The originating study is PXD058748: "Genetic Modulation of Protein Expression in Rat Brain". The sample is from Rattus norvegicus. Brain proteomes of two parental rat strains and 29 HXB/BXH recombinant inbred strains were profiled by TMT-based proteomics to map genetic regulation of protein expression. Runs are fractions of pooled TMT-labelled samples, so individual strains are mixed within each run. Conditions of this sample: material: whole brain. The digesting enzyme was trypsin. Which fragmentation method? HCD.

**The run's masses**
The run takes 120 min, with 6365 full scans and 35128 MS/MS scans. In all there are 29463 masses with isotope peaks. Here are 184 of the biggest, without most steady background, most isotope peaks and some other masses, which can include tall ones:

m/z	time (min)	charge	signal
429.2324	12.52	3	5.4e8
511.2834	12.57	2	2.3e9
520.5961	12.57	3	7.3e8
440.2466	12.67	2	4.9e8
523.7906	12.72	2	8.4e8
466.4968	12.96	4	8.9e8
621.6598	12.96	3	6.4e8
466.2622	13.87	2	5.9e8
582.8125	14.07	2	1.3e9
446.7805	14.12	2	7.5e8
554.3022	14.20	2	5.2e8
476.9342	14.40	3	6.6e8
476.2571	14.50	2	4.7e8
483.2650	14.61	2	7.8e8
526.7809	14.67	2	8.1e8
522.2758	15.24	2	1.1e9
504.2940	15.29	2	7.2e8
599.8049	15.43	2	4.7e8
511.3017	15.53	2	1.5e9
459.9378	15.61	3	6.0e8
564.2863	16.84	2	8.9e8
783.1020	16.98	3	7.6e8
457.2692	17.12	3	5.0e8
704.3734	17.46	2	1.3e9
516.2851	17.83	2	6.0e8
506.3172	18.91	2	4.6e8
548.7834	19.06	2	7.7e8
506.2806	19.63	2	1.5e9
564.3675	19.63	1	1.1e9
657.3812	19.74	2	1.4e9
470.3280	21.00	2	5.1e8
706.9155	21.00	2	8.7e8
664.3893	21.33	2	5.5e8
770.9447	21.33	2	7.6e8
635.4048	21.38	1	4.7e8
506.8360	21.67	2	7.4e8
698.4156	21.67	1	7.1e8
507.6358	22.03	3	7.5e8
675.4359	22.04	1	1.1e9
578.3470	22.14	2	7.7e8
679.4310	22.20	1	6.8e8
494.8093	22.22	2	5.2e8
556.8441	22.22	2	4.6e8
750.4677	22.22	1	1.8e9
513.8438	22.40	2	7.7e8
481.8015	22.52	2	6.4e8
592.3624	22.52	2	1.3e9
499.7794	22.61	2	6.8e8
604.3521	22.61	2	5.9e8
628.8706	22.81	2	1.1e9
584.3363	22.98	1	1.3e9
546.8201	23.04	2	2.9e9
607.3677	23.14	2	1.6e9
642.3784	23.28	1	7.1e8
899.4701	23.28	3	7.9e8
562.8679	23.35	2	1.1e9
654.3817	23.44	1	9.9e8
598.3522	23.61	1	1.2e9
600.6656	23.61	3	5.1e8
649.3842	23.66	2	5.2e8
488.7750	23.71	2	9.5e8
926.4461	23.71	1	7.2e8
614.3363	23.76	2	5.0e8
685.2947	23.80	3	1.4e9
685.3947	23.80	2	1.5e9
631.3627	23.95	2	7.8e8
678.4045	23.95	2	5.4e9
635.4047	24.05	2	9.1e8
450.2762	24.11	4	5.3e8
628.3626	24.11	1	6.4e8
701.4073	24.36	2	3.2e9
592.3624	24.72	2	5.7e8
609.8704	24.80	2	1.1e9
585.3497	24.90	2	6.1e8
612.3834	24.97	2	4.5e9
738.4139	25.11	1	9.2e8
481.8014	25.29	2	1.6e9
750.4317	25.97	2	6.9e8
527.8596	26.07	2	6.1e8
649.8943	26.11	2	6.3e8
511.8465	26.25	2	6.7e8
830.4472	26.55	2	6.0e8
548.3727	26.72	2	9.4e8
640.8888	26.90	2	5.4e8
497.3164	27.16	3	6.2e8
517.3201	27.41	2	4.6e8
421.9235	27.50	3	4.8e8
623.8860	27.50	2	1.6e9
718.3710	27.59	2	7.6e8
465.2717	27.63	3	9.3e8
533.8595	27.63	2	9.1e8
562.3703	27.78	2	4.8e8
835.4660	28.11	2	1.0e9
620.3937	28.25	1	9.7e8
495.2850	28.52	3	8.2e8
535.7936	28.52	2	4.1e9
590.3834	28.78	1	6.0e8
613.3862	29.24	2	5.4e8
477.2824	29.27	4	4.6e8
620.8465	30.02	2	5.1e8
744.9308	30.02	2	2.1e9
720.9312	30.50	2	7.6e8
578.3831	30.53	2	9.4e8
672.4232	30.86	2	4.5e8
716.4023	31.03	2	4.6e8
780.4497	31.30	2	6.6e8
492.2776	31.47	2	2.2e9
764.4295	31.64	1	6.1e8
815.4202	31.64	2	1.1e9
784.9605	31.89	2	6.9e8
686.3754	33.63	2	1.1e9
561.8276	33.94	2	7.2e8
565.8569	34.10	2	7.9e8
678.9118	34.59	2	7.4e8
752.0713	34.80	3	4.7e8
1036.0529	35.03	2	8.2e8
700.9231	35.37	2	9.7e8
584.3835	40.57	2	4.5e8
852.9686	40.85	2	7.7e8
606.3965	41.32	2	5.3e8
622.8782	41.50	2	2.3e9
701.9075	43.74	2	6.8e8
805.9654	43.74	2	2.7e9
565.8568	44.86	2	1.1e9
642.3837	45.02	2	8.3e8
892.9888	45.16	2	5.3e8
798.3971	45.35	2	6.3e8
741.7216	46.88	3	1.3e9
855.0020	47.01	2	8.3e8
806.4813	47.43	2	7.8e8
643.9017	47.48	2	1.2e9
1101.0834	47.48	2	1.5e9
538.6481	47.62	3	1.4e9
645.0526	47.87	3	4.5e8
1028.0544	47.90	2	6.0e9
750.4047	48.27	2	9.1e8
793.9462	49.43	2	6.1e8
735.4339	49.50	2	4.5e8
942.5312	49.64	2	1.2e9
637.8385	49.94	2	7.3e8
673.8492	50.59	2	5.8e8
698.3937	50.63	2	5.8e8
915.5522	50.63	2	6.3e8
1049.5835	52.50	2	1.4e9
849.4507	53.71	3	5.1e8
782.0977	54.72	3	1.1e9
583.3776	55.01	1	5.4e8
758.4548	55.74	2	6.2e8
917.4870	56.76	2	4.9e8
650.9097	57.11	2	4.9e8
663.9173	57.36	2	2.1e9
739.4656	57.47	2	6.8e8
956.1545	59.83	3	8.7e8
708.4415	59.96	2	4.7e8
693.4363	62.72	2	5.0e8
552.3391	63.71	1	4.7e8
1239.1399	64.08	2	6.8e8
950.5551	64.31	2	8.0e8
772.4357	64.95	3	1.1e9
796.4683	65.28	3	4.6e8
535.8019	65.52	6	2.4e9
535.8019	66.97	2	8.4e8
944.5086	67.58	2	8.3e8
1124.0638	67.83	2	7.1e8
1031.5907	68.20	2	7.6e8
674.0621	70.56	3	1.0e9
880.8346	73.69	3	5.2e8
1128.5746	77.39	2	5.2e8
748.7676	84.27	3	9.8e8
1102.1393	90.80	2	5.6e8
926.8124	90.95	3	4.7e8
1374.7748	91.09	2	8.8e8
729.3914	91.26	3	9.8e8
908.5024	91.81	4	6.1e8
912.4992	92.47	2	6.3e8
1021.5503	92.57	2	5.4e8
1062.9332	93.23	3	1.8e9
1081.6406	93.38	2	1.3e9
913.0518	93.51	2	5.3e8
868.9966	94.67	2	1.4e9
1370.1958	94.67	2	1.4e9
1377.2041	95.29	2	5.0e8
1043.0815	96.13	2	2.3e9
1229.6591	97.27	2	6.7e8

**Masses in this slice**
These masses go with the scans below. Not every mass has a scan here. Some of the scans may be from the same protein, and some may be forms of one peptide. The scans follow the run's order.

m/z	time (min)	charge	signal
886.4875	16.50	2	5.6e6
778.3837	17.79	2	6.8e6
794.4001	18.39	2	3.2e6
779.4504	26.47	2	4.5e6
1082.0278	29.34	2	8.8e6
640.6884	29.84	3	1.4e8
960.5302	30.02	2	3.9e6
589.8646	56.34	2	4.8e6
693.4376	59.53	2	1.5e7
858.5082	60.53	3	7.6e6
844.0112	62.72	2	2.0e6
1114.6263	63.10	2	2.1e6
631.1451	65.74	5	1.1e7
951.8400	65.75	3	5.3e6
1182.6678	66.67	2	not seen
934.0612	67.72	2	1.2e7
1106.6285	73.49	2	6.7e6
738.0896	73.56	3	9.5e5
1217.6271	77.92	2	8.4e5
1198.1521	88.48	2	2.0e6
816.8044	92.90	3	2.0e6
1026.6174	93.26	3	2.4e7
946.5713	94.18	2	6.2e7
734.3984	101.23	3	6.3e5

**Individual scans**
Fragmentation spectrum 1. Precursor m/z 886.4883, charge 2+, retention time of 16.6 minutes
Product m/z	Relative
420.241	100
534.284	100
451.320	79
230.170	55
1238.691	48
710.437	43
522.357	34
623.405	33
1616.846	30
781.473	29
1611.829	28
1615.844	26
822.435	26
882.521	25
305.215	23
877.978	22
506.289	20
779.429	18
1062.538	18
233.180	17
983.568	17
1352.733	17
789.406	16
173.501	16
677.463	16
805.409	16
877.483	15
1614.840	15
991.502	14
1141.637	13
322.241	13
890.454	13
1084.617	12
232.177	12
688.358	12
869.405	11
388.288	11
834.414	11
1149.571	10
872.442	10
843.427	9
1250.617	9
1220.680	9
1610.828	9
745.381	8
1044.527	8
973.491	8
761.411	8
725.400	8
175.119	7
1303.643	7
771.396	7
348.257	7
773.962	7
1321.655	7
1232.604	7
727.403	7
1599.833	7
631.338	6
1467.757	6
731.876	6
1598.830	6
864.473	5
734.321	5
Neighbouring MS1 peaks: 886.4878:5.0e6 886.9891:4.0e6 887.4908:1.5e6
Peak assignments:
- 451.32: y1
- 522.36: y2
- 623.41: y3
- 710.44: y4
- 781.47: y5
- 882.52: y6
- 983.57: y7
- 1084.62: y8
- 1141.64: y9
- 1238.69: y10
- 1352.73: y11
- 420.24: b1
- 534.28: b2
- 631.34: b3
- 688.36: b4
- 789.41: b5
- 890.45: b6
- 991.50: b7
- 1062.54: b8
- 1149.57: b9
- 1250.62: b10
- 1321.66: b11
- 1220.68: y10-H2O
- 771.40: b5-H2O
- 872.44: b6-H2O
- 973.49: b7-H2O
- 1044.53: b8-H2O
- 1232.60: b10-H2O
- 1303.64: b11-H2O
- 506.29: a2
- 761.41: a5
- 877.48: prec-H2O²⁺
- 877.98: prec-NH3²⁺
- 305.22: tag ion
Match: (tmtpro)-DNPGTTTASTAK(tmtpro)
Estimated probability: 0.99

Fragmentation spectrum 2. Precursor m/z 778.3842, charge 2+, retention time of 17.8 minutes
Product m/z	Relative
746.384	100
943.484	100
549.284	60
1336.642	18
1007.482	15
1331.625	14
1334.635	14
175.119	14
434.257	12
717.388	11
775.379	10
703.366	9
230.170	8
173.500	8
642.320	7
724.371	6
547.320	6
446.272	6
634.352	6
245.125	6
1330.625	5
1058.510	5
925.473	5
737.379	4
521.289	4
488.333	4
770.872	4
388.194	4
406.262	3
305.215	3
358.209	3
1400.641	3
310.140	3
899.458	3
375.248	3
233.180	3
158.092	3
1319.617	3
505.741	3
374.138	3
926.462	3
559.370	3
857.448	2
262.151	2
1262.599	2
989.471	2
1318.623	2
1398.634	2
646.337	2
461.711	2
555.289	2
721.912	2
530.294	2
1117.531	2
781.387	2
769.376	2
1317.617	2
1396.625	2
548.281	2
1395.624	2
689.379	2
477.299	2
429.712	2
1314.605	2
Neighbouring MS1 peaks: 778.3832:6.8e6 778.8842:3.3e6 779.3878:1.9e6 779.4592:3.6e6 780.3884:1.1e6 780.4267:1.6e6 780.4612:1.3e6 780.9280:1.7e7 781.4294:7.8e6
Peak assignments:
- 175.12: y1
- 262.15: y2
- 446.27: y4
- 547.32: y5
- 634.35: y6
- 781.39: y7
- 1007.48: y9
- 434.26: b1
- 549.28: b2
- 646.34: b3
- 775.38: b4
- 158.09: y1-NH3
- 245.13: y2-NH3
- 358.21: y3-NH3
- 530.29: y5-NH3
- 717.39: y7-CH4SO
- 943.48: y9-CH4SO
- 989.47: y9-H2O
- 1058.51: y10-CH4SO
- 1117.53: b8-CH4SO
- 406.26: a1
- 521.29: a2
- 746.38: prec-CH4SO²⁺
- 769.38: prec-H2O²⁺
- 374.14: internal-PEM(ox)
- 305.22: tag ion
Match: (tmtpro)-EDPEM(ox)STALSR
Estimated probability: 0.99

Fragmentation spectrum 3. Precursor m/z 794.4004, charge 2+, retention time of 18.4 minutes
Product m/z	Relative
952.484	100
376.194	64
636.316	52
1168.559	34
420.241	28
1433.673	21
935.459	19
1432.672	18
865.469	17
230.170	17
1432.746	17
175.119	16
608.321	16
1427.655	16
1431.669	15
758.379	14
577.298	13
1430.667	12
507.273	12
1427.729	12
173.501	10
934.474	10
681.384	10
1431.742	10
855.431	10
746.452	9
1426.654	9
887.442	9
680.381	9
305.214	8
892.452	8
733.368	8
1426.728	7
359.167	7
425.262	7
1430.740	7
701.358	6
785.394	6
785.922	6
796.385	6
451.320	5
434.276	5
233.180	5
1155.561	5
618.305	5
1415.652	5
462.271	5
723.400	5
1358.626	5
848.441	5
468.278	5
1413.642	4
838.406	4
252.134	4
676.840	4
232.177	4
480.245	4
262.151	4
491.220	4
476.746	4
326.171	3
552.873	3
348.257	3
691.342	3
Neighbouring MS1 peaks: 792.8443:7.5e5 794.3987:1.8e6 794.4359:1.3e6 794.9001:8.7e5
Peak assignments:
- 175.12: y1
- 262.15: y2
- 376.19: y3
- 491.22: y4
- 701.36: y6
- 758.38: y7
- 855.43: y8
- 952.48: y9
- 476.75: y9²⁺
- 1168.56: y11
- 420.24: b1
- 507.27: b2
- 636.32: b3
- 733.37: b4
- 887.44: b6
- 359.17: y3-NH3
- 838.41: y8-NH3
- 934.47: y9-H2O
- 935.46: y9-NH3
- 618.31: b3-H2O
- 608.32: a3
- 785.39: prec-H2O²⁺
- 252.13: internal-PPG
- 326.17: internal-PID
- 462.27: internal-PPGPI
- 480.25: internal-PGPID
- 577.30: internal-PPGPID
- 305.21: tag ion
Match: (tmtpro)-DSEPPGPIDNSR
Estimated probability: 0.99

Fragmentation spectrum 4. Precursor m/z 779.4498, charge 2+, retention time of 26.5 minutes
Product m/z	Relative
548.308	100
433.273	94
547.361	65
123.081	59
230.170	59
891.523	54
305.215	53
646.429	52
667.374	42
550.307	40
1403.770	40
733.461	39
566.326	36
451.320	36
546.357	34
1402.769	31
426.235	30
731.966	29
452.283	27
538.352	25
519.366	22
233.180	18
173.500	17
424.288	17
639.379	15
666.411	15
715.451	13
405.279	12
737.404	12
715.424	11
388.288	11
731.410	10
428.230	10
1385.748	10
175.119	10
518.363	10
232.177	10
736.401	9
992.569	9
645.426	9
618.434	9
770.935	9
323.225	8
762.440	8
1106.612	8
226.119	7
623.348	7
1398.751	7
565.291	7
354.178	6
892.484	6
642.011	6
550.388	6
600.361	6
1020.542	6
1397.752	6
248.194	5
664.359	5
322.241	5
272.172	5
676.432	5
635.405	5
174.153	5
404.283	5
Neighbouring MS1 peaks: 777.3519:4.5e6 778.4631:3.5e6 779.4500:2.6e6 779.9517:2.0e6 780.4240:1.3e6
Peak assignments:
- 451.32: y1
- 538.35: y2
- 666.41: y3
- 891.52: y5
- 992.57: y6
- 1106.61: y7
- 452.28: b1
- 566.33: b2
- 667.37: b3
- 892.48: b5
- 1020.54: b6
- 424.29: a1
- 639.38: a3
- 770.94: prec-NH3²⁺
- 354.18: internal-PQQ
- 305.22: tag ion
Match: (tmtpro)-FNTPQQSK(tmtpro)
Estimated probability: 0.99

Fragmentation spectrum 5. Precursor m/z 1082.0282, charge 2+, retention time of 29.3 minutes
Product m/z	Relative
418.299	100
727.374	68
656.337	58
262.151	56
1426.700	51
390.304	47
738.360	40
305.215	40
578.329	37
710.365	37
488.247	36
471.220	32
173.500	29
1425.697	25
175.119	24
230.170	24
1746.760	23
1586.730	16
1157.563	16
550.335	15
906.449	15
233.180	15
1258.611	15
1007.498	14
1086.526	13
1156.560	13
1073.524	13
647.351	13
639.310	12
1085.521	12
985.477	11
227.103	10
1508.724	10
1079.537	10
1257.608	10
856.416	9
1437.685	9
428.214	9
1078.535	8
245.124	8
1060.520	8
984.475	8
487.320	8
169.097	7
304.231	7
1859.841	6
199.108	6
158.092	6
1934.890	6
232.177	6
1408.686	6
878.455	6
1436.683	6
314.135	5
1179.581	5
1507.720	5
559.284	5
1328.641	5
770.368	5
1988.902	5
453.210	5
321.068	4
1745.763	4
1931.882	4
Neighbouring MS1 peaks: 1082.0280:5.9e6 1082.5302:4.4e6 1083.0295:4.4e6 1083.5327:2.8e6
Peak assignments:
- 175.12: y1
- 262.15: y2
- 488.25: y4
- 559.28: y5
- 656.34: y6
- 727.37: y7
- 856.42: y8
- 984.48: y9
- 1085.52: y10
- 1156.56: y11
- 1257.61: y12
- 1328.64: y13
- 1425.70: y14
- 1745.76: y16
- 418.30: b1
- 578.33: b2
- 738.36: b3
- 906.45: b5
- 1007.50: b6
- 1078.54: b7
- 1179.58: b8
- 1436.68: b10
- 1507.72: b11
- 158.09: y1-NH3
- 245.12: y2-NH3
- 471.22: y4-NH3
- 639.31: y6-NH3
- 1060.52: b7-H2O
- 390.30: a1
- 550.34: a2
- 710.37: a3
- 878.46: a5
- 1408.69: a10
- 1073.52: prec-NH3²⁺
- 169.10: internal-PA
- 199.11: internal-PE-CO
- 227.10: internal-PE
- 314.14: internal-PES
- 321.07: internal-C(cam)C(cam)
- 305.22: tag ion
- 1079.54: b7 M+1
- 1086.53: y10 M+1
- 1157.56: y11 M+1
- 1437.69: b10 M+1
- 1508.72: b11 M+1
Match: (tmtpro)-LC(cam)C(cam)PATATQEAPAPESR
Estimated probability: 0.99

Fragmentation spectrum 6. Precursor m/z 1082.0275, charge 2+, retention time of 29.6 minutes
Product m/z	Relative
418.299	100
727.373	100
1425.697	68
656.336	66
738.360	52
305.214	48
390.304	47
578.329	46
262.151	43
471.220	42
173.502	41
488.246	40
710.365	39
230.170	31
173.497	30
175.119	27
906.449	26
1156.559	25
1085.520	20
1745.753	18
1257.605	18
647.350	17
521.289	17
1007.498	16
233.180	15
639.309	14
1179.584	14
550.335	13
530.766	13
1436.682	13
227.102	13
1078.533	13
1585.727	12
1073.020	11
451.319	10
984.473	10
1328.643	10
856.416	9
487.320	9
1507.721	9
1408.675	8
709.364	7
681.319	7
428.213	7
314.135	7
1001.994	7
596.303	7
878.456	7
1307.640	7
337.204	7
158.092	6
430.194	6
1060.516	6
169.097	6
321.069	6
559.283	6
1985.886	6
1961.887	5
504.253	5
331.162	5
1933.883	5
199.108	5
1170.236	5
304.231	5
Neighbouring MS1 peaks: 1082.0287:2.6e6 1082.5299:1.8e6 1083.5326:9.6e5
Same precursor as scan 5 and at about the same time. Shared peaks include that scan's y8, y9, y10, y11, y12, y13, y14 and y16.
Peak assignments:
- 175.12: y1
- 262.15: y2
- 488.25: y4
- 559.28: y5
- 656.34: y6
- 727.37: y7
- 856.42: y8
- 984.47: y9
- 1085.52: y10
- 1156.56: y11
- 1257.61: y12
- 1328.64: y13
- 1425.70: y14
- 1585.73: y15
- 1745.75: y16
- 418.30: b1
- 578.33: b2
- 738.36: b3
- 906.45: b5
- 1007.50: b6
- 1078.53: b7
- 1179.58: b8
- 1307.64: b9
- 1436.68: b10
- 1507.72: b11
- 158.09: y1-NH3
- 471.22: y4-NH3
- 639.31: y6-NH3
- 709.36: y7-H2O
- 1408.68: y14-NH3
- 1060.52: b7-H2O
- 390.30: a1
- 550.34: a2
- 710.37: a3
- 878.46: a5
- 1073.02: prec-H2O²⁺
- 169.10: internal-PA
- 199.11: internal-PE-CO
- 227.10: internal-PE
- 314.14: internal-PES
- 321.07: internal-C(cam)C(cam)
- 430.19: internal-ATQE
- 305.21: tag ion
Match: (tmtpro)-LC(cam)C(cam)PATATQEAPAPESR
Estimated probability: 0.99

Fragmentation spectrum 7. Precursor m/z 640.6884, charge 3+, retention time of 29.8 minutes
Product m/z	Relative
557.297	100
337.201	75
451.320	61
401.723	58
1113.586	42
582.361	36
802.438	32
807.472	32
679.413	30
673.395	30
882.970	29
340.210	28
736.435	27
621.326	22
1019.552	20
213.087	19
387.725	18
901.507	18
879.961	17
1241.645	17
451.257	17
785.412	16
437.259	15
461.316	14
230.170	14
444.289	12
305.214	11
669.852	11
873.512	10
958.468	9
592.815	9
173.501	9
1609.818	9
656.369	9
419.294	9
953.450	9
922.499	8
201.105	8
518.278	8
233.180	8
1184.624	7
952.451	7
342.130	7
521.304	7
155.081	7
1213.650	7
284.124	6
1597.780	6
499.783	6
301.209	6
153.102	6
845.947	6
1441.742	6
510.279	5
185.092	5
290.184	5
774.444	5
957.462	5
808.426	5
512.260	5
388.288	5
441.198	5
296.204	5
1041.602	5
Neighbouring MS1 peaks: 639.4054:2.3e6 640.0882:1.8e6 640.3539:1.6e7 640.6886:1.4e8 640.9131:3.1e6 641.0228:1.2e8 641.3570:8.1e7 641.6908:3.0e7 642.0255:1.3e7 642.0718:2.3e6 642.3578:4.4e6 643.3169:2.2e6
Peak assignments:
- 451.32: y1
- 582.36: y2
- 679.41: y3
- 340.21: y3²⁺
- 736.44: y4
- 807.47: y5
- 922.50: y6
- 1019.55: y7
- 510.28: y7²⁺
- 461.32: b1
- 673.40: b3
- 337.20: b3²⁺
- 802.44: b4
- 401.72: b4²⁺
- 901.51: b5
- 451.26: b5²⁺
- 499.78: b6²⁺
- 1113.59: b7
- 557.30: b7²⁺
- 1184.62: b8
- 592.82: b8²⁺
- 1241.65: b9
- 621.33: b9²⁺
- 669.85: b10²⁺
- 1441.74: y11-H2O
- 656.37: b3-NH3
- 785.41: b4-NH3
- 774.44: a4
- 873.51: a5
- 1213.65: a9
- 155.08: internal-GP
- 185.09: internal-PD-CO
- 213.09: internal-PD
- 284.12: internal-PDA
- 342.13: internal-PDE
- 441.20: internal-PDEV
- 305.21: tag ion
Match: (tmtpro)-RPDEVPDAGPMK(tmtpro)
Estimated probability: 0.99

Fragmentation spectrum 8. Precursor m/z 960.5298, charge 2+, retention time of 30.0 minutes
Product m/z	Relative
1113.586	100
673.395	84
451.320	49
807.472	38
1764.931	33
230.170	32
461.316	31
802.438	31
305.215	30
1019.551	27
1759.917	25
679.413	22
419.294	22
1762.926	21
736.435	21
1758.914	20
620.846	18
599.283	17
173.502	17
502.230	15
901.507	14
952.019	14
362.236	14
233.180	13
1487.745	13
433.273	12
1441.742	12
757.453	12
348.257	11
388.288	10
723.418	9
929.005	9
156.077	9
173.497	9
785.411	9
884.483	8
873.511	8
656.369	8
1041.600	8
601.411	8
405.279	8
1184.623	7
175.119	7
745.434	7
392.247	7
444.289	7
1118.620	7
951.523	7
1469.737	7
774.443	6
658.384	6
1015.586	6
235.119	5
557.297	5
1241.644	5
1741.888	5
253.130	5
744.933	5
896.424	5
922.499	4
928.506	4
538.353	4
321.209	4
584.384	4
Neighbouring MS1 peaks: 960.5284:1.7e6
Same neutral mass as scan 7, in a different charge state and at about the same time. Shared peaks include that scan's b8, b9, y1, y3, y4, y5, y6 and y7.
Peak assignments:
- 451.32: y1
- 679.41: y3
- 736.44: y4
- 807.47: y5
- 922.50: y6
- 1019.55: y7
- 1118.62: y8
- 461.32: b1
- 673.40: b3
- 802.44: b4
- 901.51: b5
- 1113.59: b7
- 557.30: b7²⁺
- 1184.62: b8
- 1241.64: b9
- 1469.74: b11
- 1441.74: y11-H2O
- 656.37: b3-NH3
- 785.41: b4-NH3
- 884.48: b5-NH3
- 774.44: a4
- 873.51: a5
- 951.52: prec-H2O²⁺
- 952.02: prec-NH3²⁺
- 305.22: tag ion
Match: (tmtpro)-RPDEVPDAGPMK(tmtpro)
Estimated probability: 0.99

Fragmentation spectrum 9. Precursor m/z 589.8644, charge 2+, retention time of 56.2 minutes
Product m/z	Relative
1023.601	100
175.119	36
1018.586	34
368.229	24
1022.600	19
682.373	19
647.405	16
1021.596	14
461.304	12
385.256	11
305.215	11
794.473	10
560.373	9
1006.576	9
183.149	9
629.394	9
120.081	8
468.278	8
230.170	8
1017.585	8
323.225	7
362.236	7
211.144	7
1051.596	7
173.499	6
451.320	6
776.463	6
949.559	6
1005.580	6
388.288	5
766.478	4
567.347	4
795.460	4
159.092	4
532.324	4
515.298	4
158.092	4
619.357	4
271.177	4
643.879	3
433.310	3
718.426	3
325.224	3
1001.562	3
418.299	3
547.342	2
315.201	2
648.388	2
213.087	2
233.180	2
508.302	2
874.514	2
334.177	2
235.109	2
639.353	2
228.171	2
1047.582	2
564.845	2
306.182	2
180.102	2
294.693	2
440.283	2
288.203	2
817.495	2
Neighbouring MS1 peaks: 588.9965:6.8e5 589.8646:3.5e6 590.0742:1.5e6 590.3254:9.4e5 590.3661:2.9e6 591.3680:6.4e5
Peak assignments:
- 175.12: y1
- 288.20: y2
- 385.26: y3
- 532.32: y4
- 619.36: y5
- 718.43: y6
- 817.50: y7
- 362.24: b1
- 461.30: b2
- 560.37: b3
- 647.41: b4
- 794.47: b5
- 158.09: y1-NH3
- 271.18: y2-NH3
- 368.23: y3-NH3
- 515.30: y4-NH3
- 629.39: b4-H2O
- 776.46: b5-H2O
- 433.31: a2
- 766.48: a5
- 334.18: internal-VSF
- 120.08: immonium F
- 305.22: tag ion
Match: (tmtpro)-GVVSFPIR
Estimated probability: 0.99

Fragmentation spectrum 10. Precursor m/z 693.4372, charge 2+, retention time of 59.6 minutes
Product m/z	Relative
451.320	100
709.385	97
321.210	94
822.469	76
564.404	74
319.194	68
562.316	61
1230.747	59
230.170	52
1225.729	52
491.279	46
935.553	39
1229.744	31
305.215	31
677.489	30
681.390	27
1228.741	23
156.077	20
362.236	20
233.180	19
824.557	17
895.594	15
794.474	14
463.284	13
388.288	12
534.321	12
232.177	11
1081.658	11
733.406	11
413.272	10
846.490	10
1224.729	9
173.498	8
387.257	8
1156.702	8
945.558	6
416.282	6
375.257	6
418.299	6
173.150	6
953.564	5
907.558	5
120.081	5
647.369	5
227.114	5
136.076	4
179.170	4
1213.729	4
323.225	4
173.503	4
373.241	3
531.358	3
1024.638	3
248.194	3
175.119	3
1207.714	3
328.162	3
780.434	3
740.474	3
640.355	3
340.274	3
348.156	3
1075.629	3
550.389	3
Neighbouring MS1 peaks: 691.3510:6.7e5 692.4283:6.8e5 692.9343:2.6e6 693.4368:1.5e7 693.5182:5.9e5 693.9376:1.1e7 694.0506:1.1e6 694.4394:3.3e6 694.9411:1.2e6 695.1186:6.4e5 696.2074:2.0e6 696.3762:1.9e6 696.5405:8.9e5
Peak assignments:
- 451.32: y1
- 564.40: y2
- 677.49: y3
- 824.56: y4
- 895.59: y5
- 1024.64: y6
- 362.24: b1
- 491.28: b2
- 562.32: b3
- 709.39: b4
- 822.47: b5
- 935.55: b6
- 463.28: a2
- 534.32: a3
- 681.39: a4
- 794.47: a5
- 907.56: a6
- 348.16: internal-EAF
- 120.08: immonium F
- 305.22: tag ion
Match: (tmtpro)-GEAFILK(tmtpro)
Estimated probability: 0.99

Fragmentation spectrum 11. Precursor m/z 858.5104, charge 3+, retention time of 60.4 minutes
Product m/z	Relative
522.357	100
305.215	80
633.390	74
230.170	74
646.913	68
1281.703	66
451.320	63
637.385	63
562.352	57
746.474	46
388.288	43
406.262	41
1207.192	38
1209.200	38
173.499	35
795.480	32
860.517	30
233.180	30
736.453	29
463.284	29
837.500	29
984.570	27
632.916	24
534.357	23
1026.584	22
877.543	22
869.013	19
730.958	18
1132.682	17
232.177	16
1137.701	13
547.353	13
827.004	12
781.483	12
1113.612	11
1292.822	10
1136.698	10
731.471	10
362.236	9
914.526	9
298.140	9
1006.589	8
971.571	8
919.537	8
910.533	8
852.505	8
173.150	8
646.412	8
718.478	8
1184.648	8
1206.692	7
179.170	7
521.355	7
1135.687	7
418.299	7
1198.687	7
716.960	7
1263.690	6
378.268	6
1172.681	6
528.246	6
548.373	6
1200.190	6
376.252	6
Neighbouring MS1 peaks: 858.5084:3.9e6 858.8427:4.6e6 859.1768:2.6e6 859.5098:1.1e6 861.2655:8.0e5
Peak assignments:
- 451.32: y1
- 522.36: y2
- 637.39: y3
- 736.45: y4
- 837.50: y5
- 984.57: y6
- 1113.61: y7
- 1184.65: y8
- 1281.70: y9
- 914.53: y11²⁺
- 1006.59: y13²⁺
- 406.26: b1
- 463.28: b2
- 562.35: b3
- 633.39: b4
- 746.47: b5
- 860.52: b6
- 1292.82: b7
- 646.91: b7²⁺
- 730.96: b9²⁺
- 795.48: b10²⁺
- 869.01: b11²⁺
- 919.54: b12²⁺
- 1026.58: b14²⁺
- 1263.69: y9-H2O
- 910.53: b12-H2O²⁺
- 378.27: a1
- 534.36: a3
- 718.48: a5
- 852.51: prec-H2O³⁺
- 298.14: internal-PAE
- 547.35: internal-NK(tmtpro)
- 731.47: internal-AINK(tmtpro)
- 305.22: tag ion
Match: (tmtpro)-TGVAINK(tmtpro)PAEFTVDAK(tmtpro)
Estimated probability: 0.99

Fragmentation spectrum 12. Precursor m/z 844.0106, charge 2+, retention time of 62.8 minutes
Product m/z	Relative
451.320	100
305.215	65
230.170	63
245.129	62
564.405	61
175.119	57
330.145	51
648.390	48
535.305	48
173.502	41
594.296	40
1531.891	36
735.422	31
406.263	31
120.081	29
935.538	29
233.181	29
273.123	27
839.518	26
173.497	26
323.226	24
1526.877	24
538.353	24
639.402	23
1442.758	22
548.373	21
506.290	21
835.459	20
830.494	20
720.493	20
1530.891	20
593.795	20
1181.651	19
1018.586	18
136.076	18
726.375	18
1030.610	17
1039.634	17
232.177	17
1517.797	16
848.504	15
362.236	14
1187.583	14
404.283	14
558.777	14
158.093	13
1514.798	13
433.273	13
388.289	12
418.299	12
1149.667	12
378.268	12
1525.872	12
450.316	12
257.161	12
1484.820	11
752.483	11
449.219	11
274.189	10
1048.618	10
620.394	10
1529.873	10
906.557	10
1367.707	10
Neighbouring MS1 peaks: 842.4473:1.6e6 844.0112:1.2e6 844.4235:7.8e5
Peak assignments:
- 451.32: y1
- 538.35: y2
- 639.40: y3
- 752.48: y4
- 839.52: y5
- 1039.63: y7
- 406.26: b1
- 535.31: b2
- 648.39: b3
- 735.42: b4
- 848.50: b5
- 935.54: b6
- 1048.62: b7
- 1149.67: b8
- 830.49: b5-H2O
- 1030.61: b7-H2O
- 378.27: a1
- 620.39: a3
- 305.22: tag ion
Match: (tmtpro)-TEISLSLTSK(tmtpro)
Estimated probability: 0.99

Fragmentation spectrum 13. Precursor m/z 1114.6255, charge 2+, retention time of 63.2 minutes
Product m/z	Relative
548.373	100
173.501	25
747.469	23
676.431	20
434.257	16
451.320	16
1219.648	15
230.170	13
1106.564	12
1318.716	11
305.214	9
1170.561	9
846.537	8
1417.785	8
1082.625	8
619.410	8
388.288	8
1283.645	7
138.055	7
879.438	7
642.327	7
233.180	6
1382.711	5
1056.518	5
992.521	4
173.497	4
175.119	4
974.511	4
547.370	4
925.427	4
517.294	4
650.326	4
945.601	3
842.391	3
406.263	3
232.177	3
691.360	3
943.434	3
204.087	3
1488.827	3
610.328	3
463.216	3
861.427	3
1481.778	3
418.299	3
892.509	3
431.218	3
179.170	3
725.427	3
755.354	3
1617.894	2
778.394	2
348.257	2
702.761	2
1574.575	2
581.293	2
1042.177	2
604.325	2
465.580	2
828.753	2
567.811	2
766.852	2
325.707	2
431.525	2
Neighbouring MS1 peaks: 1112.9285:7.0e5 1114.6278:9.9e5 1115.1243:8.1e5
Peak assignments:
- 451.32: y1
- 548.37: y2
- 619.41: y3
- 676.43: y4
- 747.47: y5
- 846.54: y6
- 945.60: y7
- 434.26: b1
- 581.29: b2
- 755.35: b4
- 842.39: b5
- 943.43: b6
- 1056.52: b7
- 1170.56: b8
- 1283.65: b9
- 1382.71: b10
- 1481.78: b11
- 517.29: b2-CH4SO
- 604.33: b3-CH4SO
- 691.36: b4-CH4SO
- 778.39: b5-CH4SO
- 879.44: b6-CH4SO
- 925.43: b6-H2O
- 992.52: b7-CH4SO
- 1106.56: b8-CH4SO
- 1219.65: b9-CH4SO
- 1318.72: b10-CH4SO
- 1417.79: b11-CH4SO
- 1488.83: b12-CH4SO
- 406.26: a1
- 1082.63: prec-CH4SO²⁺
- 305.21: tag ion
Match: (tmtpro)-EM(ox)SSSTLNLVVAGAPK(tmtpro)
Estimated probability: 0.99

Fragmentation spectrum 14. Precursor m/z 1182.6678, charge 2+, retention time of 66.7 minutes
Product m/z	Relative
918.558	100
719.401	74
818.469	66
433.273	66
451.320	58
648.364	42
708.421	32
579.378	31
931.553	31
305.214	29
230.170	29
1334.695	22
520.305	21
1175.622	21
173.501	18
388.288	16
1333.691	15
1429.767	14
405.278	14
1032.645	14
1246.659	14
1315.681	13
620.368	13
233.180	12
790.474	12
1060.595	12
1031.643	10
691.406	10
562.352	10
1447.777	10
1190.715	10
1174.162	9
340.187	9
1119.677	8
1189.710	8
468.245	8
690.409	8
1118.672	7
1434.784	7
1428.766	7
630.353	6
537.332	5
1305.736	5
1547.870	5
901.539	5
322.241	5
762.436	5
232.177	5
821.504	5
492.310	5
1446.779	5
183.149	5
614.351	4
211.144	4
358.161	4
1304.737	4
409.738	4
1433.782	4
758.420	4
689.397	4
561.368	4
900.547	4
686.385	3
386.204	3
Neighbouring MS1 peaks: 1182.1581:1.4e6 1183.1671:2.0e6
Peak assignments:
- 451.32: y1
- 579.38: y2
- 708.42: y3
- 821.50: y4
- 918.56: y5
- 1031.64: y6
- 1118.67: y7
- 1189.71: y8
- 1304.74: y9
- 1433.78: y10
- 433.27: b1
- 520.31: b2
- 648.36: b3
- 719.40: b4
- 818.47: b5
- 931.55: b6
- 1060.60: b7
- 1175.62: b8
- 1246.66: b9
- 1333.69: b10
- 1446.78: b11
- 561.37: y2-H2O
- 562.35: y2-NH3
- 690.41: y3-H2O
- 900.55: y5-H2O
- 901.54: y5-NH3
- 630.35: b3-H2O
- 1315.68: b10-H2O
- 1428.77: b11-H2O
- 405.28: a1
- 492.31: a2
- 620.37: a3
- 691.41: a4
- 790.47: a5
- 1174.16: prec-NH3²⁺
- 183.15: internal-LP-CO
- 211.14: internal-LP
- 340.19: internal-PLE
- 358.16: internal-IED
- 386.20: internal-SQAV
- 468.25: internal-PLEQ
- 305.21: tag ion
- 1119.68: y7 M+1
- 1190.72: y8 M+1
- 1305.74: y9 M+1
- 1334.70: b10 M+1
Match: (tmtpro)-QSQAVIEDASLPLEQK(tmtpro)
Estimated probability: 0.99

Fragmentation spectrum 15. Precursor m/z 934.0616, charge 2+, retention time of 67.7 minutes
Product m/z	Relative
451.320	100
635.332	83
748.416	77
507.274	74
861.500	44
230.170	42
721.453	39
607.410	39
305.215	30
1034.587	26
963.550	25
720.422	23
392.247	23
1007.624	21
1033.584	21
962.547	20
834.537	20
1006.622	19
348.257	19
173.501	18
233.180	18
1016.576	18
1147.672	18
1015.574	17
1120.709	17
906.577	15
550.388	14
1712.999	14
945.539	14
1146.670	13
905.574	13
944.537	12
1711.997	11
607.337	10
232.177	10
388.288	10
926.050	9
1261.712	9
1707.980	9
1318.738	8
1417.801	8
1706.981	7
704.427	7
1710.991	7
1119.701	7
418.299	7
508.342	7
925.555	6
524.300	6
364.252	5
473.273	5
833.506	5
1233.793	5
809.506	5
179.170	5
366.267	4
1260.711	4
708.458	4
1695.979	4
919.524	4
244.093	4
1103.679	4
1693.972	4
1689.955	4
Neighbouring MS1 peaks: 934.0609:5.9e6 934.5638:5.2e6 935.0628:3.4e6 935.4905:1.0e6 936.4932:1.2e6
Peak assignments:
- 451.32: y1
- 550.39: y2
- 607.41: y3
- 721.45: y4
- 834.54: y5
- 905.57: y6
- 1006.62: y7
- 1119.70: y8
- 392.25: b1
- 507.27: b2
- 635.33: b3
- 748.42: b4
- 861.50: b5
- 962.55: b6
- 1033.58: b7
- 1146.67: b8
- 1260.71: b9
- 704.43: y4-NH3
- 944.54: b6-H2O
- 1015.57: b7-H2O
- 364.25: a1
- 607.34: a3
- 720.42: a4
- 833.51: a5
- 925.56: prec-NH3²⁺
- 244.09: internal-DQ
- 305.22: tag ion
- 926.05: prec-NH3²⁺ M+1
- 945.54: b6-H2O M+1
- 1007.62: y7 M+1
- 1016.58: b7-H2O M+1
- 1034.59: b7 M+1
- 1147.67: b8 M+1
Match: (tmtpro)-SDQIITAINGVK(tmtpro)
Estimated probability: 0.99

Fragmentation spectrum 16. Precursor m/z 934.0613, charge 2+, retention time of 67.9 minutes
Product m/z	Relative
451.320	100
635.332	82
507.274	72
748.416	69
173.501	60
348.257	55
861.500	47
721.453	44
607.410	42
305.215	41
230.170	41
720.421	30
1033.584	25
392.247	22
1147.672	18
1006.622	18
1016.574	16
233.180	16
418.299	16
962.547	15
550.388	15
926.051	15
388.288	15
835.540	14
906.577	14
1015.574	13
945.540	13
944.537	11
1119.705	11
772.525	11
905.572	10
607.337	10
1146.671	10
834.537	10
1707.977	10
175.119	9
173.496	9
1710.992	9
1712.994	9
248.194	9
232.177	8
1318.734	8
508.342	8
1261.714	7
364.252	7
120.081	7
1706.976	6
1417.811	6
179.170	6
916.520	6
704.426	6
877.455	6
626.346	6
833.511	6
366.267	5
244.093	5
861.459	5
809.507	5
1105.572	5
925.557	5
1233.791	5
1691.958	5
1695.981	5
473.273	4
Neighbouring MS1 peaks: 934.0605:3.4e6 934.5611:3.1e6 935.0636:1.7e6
Same precursor as scan 15 and at about the same time. The peaks in common include that scan's y1, y2, y3, y4, y5, y6, y7 and y8.
Peak assignments:
- 451.32: y1
- 550.39: y2
- 607.41: y3
- 721.45: y4
- 834.54: y5
- 905.57: y6
- 1006.62: y7
- 1119.71: y8
- 392.25: b1
- 507.27: b2
- 635.33: b3
- 748.42: b4
- 861.50: b5
- 962.55: b6
- 1033.58: b7
- 1146.67: b8
- 704.43: y4-NH3
- 944.54: b6-H2O
- 1015.57: b7-H2O
- 364.25: a1
- 607.34: a3
- 720.42: a4
- 833.51: a5
- 244.09: internal-DQ
- 305.22: tag ion
- 945.54: b6-H2O M+1
- 1016.57: b7-H2O M+1
Match: (tmtpro)-SDQIITAINGVK(tmtpro)
Estimated probability: 0.99

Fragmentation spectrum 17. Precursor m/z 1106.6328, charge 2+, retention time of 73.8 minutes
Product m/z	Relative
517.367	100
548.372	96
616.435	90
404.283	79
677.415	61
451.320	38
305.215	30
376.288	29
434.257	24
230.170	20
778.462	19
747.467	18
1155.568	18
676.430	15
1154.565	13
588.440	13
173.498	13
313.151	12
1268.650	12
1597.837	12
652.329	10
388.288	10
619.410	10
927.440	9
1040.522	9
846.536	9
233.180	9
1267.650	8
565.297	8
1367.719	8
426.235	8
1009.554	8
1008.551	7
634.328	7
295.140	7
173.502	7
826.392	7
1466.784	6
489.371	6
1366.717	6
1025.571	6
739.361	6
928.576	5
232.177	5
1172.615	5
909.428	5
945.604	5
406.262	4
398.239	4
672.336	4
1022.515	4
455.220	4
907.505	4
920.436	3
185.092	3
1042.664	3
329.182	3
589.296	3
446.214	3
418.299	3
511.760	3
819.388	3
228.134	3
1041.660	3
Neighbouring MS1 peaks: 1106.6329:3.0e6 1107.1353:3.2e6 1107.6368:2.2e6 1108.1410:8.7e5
Relative to scan 13, the neutral mass is about 15.99 Da lighter. Recurring here: that scan's b1, y1, y2, y3, y4, y5, y6 and y7. Shifted by that mass: that scan's b2 to 565.30, b4 to 739.36, b5 to 826.39, b6 to 927.44, b7 to 1040.52.
Peak assignments:
- 451.32: y1
- 548.37: y2
- 619.41: y3
- 676.43: y4
- 747.47: y5
- 846.54: y6
- 945.60: y7
- 434.26: b1
- 565.30: b2
- 652.33: b3
- 739.36: b4
- 826.39: b5
- 927.44: b6
- 1040.52: b7
- 1154.57: b8
- 1267.65: b9
- 1366.72: b10
- 928.58: y7-NH3
- 1041.66: y8-NH3
- 909.43: b6-H2O
- 1022.52: b7-H2O
- 406.26: a1
- 228.13: internal-VAG
- 329.18: internal-TLN
- 305.22: tag ion
- 1042.66: y8-NH3 M+1
- 1155.57: b8 M+1
- 1268.65: b9 M+1
- 1367.72: b10 M+1
Match: (tmtpro)-EMSSSTLNLVVAGAPK(tmtpro)
Estimated probability: 0.99

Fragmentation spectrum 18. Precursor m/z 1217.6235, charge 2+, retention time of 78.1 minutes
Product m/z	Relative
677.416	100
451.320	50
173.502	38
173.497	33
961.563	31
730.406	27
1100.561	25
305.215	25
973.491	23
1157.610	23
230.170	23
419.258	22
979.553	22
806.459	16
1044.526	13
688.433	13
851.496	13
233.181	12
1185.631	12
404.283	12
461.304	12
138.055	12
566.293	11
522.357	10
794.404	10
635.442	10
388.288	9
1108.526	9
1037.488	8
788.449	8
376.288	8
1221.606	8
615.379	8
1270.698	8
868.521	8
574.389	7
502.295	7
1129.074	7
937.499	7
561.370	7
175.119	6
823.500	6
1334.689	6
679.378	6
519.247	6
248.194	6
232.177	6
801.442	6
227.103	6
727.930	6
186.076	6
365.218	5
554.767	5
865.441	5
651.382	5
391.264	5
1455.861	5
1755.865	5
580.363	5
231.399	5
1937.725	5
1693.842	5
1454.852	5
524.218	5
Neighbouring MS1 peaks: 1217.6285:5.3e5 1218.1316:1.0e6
Peak assignments:
- 451.32: y1
- 580.36: y2
- 677.42: y3
- 806.46: y4
- 937.50: y5
- 1100.56: y6
- 1755.87: y13
- 419.26: b1
- 566.29: b2
- 679.38: b3
- 794.40: b4
- 865.44: b5
- 1037.49: b7
- 1108.53: b8
- 1221.61: b9
- 1334.69: b10
- 788.45: y4-H2O
- 502.30: b2-CH4SO
- 615.38: b3-CH4SO
- 730.41: b4-CH4SO
- 801.44: b5-CH4SO
- 973.49: b7-CH4SO
- 1044.53: b8-CH4SO
- 1157.61: b9-CH4SO
- 1270.70: b10-CH4SO
- 1693.84: b13-CH4SO
- 391.26: a1
- 651.38: a3
- 1185.63: prec-CH4SO²⁺
- 305.22: tag ion
Match: (tmtpro)-NM(ox)IDAGDALIYMEPEK(tmtpro)
Estimated probability: 0.99

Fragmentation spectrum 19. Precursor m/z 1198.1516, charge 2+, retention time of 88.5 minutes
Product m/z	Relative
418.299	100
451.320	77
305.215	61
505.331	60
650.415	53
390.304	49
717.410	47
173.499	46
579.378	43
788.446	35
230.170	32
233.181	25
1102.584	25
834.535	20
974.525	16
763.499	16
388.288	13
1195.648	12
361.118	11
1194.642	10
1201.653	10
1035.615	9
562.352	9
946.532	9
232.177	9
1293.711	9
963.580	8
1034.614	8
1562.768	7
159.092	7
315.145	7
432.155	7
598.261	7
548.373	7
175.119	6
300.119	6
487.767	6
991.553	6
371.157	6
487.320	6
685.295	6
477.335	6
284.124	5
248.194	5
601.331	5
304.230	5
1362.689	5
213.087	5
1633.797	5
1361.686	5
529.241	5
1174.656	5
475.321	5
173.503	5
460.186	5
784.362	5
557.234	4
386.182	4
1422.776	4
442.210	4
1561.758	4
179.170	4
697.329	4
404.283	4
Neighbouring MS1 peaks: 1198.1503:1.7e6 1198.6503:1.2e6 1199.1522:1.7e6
Peak assignments:
- 451.32: y1
- 579.38: y2
- 650.42: y3
- 763.50: y4
- 834.54: y5
- 963.58: y6
- 1034.61: y7
- 1194.64: y8
- 1293.71: y9
- 418.30: b1
- 505.33: b2
- 717.41: b4
- 788.45: b5
- 974.53: b6
- 1102.58: b7
- 1201.65: b8
- 1361.69: b9
- 1561.76: b11
- 562.35: y2-NH3
- 487.32: b2-H2O
- 390.30: a1
- 477.34: a2
- 946.53: a6
- 213.09: internal-PD
- 284.12: internal-PDA
- 300.12: internal-SPD
- 315.15: internal-WQ
- 361.12: internal-C(cam)AE
- 371.16: internal-SPDA
- 386.18: internal-AWQ
- 432.16: internal-C(cam)AEA
- 460.19: internal-VC(cam)AE
- 598.26: internal-PDAWQ
- 697.33: internal-PDAWQV
- 159.09: immonium W
- 305.22: tag ion
- 1035.62: y7 M+1
- 1195.65: y8 M+1
- 1362.69: b9 M+1
- 1562.77: b11 M+1
Match: (tmtpro)-ISPDAWQVC(cam)AEALAQK(tmtpro)
Estimated probability: 0.99

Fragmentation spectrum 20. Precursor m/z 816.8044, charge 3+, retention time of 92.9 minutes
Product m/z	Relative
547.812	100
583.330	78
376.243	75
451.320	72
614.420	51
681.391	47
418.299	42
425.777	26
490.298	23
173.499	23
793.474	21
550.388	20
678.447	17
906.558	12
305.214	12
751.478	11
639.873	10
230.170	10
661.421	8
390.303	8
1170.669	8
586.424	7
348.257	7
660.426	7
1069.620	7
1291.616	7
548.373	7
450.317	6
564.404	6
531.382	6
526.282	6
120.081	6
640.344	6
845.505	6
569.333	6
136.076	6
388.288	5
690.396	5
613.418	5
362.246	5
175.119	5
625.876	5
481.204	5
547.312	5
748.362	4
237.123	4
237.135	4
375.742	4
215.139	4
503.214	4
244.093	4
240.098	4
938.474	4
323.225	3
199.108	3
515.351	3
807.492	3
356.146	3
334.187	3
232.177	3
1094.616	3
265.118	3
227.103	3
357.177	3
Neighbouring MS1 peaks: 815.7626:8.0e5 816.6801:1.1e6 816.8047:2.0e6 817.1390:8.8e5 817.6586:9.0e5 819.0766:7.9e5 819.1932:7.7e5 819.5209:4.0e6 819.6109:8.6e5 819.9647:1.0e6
Peak assignments:
- 451.32: y1
- 550.39: y2
- 678.45: y3
- 793.47: y4
- 906.56: y5
- 1069.62: y6
- 1170.67: y7
- 418.30: b1
- 515.35: b2
- 614.42: b3
- 751.48: b4
- 376.24: b4²⁺
- 425.78: b5²⁺
- 490.30: b6²⁺
- 1094.62: b7
- 547.81: b7²⁺
- 583.33: b8²⁺
- 639.87: b9²⁺
- 690.40: b10²⁺
- 661.42: y3-NH3
- 681.39: b10-H2O²⁺
- 390.30: a1
- 586.42: a3
- 215.14: internal-LT
- 237.12: internal-TY-CO
- 237.14: internal-VH
- 244.09: internal-DQ
- 265.12: internal-TY
- 334.19: internal-PVH
- 357.18: internal-LDQ
- 481.20: internal-HVED
- 136.08: immonium Y
- 305.21: tag ion
Match: (tmtpro)-LPVHVEDALTYLDQVK(tmtpro)
Estimated probability: 0.99

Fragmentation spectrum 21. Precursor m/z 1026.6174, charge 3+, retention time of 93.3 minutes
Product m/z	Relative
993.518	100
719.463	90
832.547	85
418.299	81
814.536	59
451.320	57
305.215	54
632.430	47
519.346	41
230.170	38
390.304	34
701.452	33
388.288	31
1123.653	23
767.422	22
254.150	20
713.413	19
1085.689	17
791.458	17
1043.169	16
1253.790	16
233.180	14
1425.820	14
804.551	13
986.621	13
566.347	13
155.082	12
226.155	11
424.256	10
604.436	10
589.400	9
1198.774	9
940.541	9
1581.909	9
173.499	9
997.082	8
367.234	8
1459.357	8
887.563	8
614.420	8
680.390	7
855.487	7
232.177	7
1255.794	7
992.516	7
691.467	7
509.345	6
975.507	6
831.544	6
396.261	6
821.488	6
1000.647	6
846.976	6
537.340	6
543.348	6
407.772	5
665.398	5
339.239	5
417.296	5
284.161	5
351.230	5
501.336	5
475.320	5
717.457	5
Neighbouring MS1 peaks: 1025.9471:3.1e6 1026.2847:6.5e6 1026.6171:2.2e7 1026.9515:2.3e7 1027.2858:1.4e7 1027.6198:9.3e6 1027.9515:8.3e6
Peak assignments:
- 451.32: y1
- 566.35: y2
- 680.39: y3
- 767.42: y4
- 993.52: y6
- 1425.82: y7
- 713.41: y7²⁺
- 1581.91: y9
- 791.46: y9²⁺
- 855.49: y10²⁺
- 940.54: y12²⁺
- 997.08: y13²⁺
- 1123.65: y16²⁺
- 418.30: b1
- 519.35: b2
- 632.43: b3
- 719.46: b4
- 832.55: b5
- 986.62: b7
- 1085.69: b8
- 1198.77: b9
- 1255.79: b10
- 1043.17: b15²⁺
- 975.51: y6-H2O
- 846.98: y10-NH3²⁺
- 501.34: b2-H2O
- 614.42: b3-H2O
- 701.45: b4-H2O
- 814.54: b5-H2O
- 390.30: a1
- 604.44: a3
- 691.47: a4
- 804.55: a5
- 155.08: internal-PG
- 254.15: internal-PGV
- 367.23: internal-LPGV
- 424.26: internal-PGVLG
- 537.34: internal-PGVLGL
- 589.40: internal-GVK(tmtpro)
- 717.46: internal-QGVK(tmtpro)
- 305.22: tag ion
Match: (tmtpro)-ITLSLPGVLGLQGVK(tmtpro)PESNDK(tmtpro)
Estimated probability: 0.99

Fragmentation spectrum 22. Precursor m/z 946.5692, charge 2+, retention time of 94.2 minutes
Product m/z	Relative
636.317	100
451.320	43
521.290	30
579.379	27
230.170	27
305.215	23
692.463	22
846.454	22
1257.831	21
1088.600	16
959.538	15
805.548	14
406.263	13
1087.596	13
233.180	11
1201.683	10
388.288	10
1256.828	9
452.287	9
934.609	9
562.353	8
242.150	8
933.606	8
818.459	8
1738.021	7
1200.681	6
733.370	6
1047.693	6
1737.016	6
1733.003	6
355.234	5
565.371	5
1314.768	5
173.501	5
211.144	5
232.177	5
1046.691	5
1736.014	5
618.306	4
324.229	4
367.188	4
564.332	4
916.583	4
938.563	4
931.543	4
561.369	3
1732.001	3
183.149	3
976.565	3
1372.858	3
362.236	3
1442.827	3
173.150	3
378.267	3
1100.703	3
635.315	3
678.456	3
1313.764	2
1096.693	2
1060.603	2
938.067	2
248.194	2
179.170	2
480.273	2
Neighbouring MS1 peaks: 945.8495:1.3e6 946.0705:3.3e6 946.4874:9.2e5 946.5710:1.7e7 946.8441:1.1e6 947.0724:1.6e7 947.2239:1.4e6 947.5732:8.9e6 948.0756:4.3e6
Peak assignments:
- 451.32: y1
- 579.38: y2
- 692.46: y3
- 805.55: y4
- 933.61: y5
- 1046.69: y6
- 1256.83: y8
- 406.26: b1
- 521.29: b2
- 636.32: b3
- 733.37: b4
- 846.45: b5
- 959.54: b6
- 1087.60: b7
- 1200.68: b8
- 1313.76: b9
- 561.37: y2-H2O
- 562.35: y2-NH3
- 916.58: y5-NH3
- 618.31: b3-H2O
- 378.27: a1
- 818.46: a5
- 931.54: a6
- 938.07: prec-NH3²⁺
- 183.15: internal-PL-CO
- 211.14: internal-PL
- 242.15: internal-LQ
- 324.23: internal-PLL
- 355.23: internal-LLQ
- 452.29: internal-PLLQ
- 565.37: internal-PLLQL
- 678.46: internal-PLLQLL
- 305.22: tag ion
- 934.61: y5 M+1
- 938.56: prec-NH3²⁺ M+1
- 1047.69: y6 M+1
- 1088.60: b7 M+1
Match: (tmtpro)-TDDPLLQLLQK(tmtpro)
Estimated probability: 0.99

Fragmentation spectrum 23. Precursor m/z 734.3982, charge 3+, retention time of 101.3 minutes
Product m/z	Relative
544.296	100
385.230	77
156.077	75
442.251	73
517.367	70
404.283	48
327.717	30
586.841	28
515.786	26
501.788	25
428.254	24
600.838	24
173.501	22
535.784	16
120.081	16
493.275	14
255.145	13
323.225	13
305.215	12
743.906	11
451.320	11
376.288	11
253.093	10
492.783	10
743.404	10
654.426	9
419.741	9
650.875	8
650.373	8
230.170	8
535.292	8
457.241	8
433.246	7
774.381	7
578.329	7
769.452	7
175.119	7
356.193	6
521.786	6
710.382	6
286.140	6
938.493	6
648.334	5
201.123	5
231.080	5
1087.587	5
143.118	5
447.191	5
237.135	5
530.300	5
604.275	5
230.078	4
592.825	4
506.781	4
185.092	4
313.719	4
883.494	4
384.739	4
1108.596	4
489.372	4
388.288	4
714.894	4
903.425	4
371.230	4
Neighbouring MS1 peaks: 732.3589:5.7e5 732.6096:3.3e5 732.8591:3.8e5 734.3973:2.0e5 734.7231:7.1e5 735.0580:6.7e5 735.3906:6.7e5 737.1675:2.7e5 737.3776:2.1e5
Peak assignments:
- 175.12: y1
- 774.38: y13²⁺
- 404.28: b1
- 517.37: b2
- 654.43: b3
- 327.72: b3²⁺
- 384.74: b4²⁺
- 428.25: b5²⁺
- 255.15: y2-NH3
- 419.74: b5-NH3²⁺
- 376.29: a1
- 489.37: a2
- 305.22: tag ion
Match: (tmtpro)-VIHNSM(ox)C(cam)IAEIDLIPR
Estimated probability: 0.90

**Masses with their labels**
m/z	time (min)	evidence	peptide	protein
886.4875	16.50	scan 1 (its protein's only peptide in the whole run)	(tmtpro)-DNPGTTTASTAK(tmtpro)	Fhl1 (rests on one peptide)
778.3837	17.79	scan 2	(tmtpro)-EDPEM(ox)STALSR	Fam131b
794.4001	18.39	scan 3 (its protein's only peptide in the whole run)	(tmtpro)-DSEPPGPIDNSR	Usp20 (rests on one peptide)
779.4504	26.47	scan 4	(tmtpro)-FNTPQQSK(tmtpro)	Ola1
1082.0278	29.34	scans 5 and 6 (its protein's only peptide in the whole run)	(tmtpro)-LC(cam)C(cam)PATATQEAPAPESR	Zfp428 (rests on one peptide)
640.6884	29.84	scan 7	(tmtpro)-RPDEVPDAGPMK(tmtpro)	Nptn
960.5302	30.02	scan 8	(tmtpro)-RPDEVPDAGPMK(tmtpro)	Nptn
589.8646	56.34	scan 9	(tmtpro)-GVVSFPIR	A1m
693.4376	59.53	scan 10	(tmtpro)-GEAFILK(tmtpro)	A1m
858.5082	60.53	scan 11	(tmtpro)-TGVAINK(tmtpro)PAEFTVDAK(tmtpro)	Flna
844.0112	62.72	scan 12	(tmtpro)-TEISLSLTSK(tmtpro)	Iqgap2
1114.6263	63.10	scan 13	(tmtpro)-EM(ox)SSSTLNLVVAGAPK(tmtpro)	Pnpt1
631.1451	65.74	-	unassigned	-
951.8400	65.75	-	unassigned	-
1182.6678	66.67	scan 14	(tmtpro)-QSQAVIEDASLPLEQK(tmtpro)	Iqgap2
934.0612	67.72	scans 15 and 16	(tmtpro)-SDQIITAINGVK(tmtpro)	Pnpt1
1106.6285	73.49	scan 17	(tmtpro)-EMSSSTLNLVVAGAPK(tmtpro)	Pnpt1
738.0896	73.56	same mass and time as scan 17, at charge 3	(tmtpro)-EMSSSTLNLVVAGAPK(tmtpro)	Pnpt1
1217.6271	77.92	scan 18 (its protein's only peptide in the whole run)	(tmtpro)-NM(ox)IDAGDALIYMEPEK(tmtpro)	Lars1 (rests on one peptide)
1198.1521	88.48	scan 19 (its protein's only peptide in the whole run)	(tmtpro)-ISPDAWQVC(cam)AEALAQK(tmtpro)	Xpot (rests on one peptide)
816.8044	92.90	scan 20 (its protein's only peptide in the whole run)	(tmtpro)-LPVHVEDALTYLDQVK(tmtpro)	Sin3b (rests on one peptide)
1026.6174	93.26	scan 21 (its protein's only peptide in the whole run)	(tmtpro)-ITLSLPGVLGLQGVK(tmtpro)PESNDK(tmtpro)	Dis3l2 (rests on one peptide)
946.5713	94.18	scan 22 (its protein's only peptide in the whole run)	(tmtpro)-TDDPLLQLLQK(tmtpro)	Dcps (rests on one peptide)
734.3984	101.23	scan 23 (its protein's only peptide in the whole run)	(tmtpro)-VIHNSM(ox)C(cam)IAEIDLIPR	Tgfbr1 (rests on one peptide)

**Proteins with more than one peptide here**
- Scans 9 and 10: 2 peptides of Alpha-1-macroglobulin (A1m, Q63041). These scans cover residues 521-528 and 819-825 of its 1500 residues.
- Scans 12 and 14: 2 peptides of IQ motif containing GTPase activating protein 2 (Iqgap2, A0A8I6AM38). These scans cover residues 1276-1285 and 1355-1370 of its 1575 residues.
- Scans 13, 15, 16 and 17: 2 peptides of Polyribonucleotide nucleotidyltransferase 1, mitochondrial (Pnpt1, G3V6G7). These scans cover residues 208-223 and 408-419 of its 784 residues.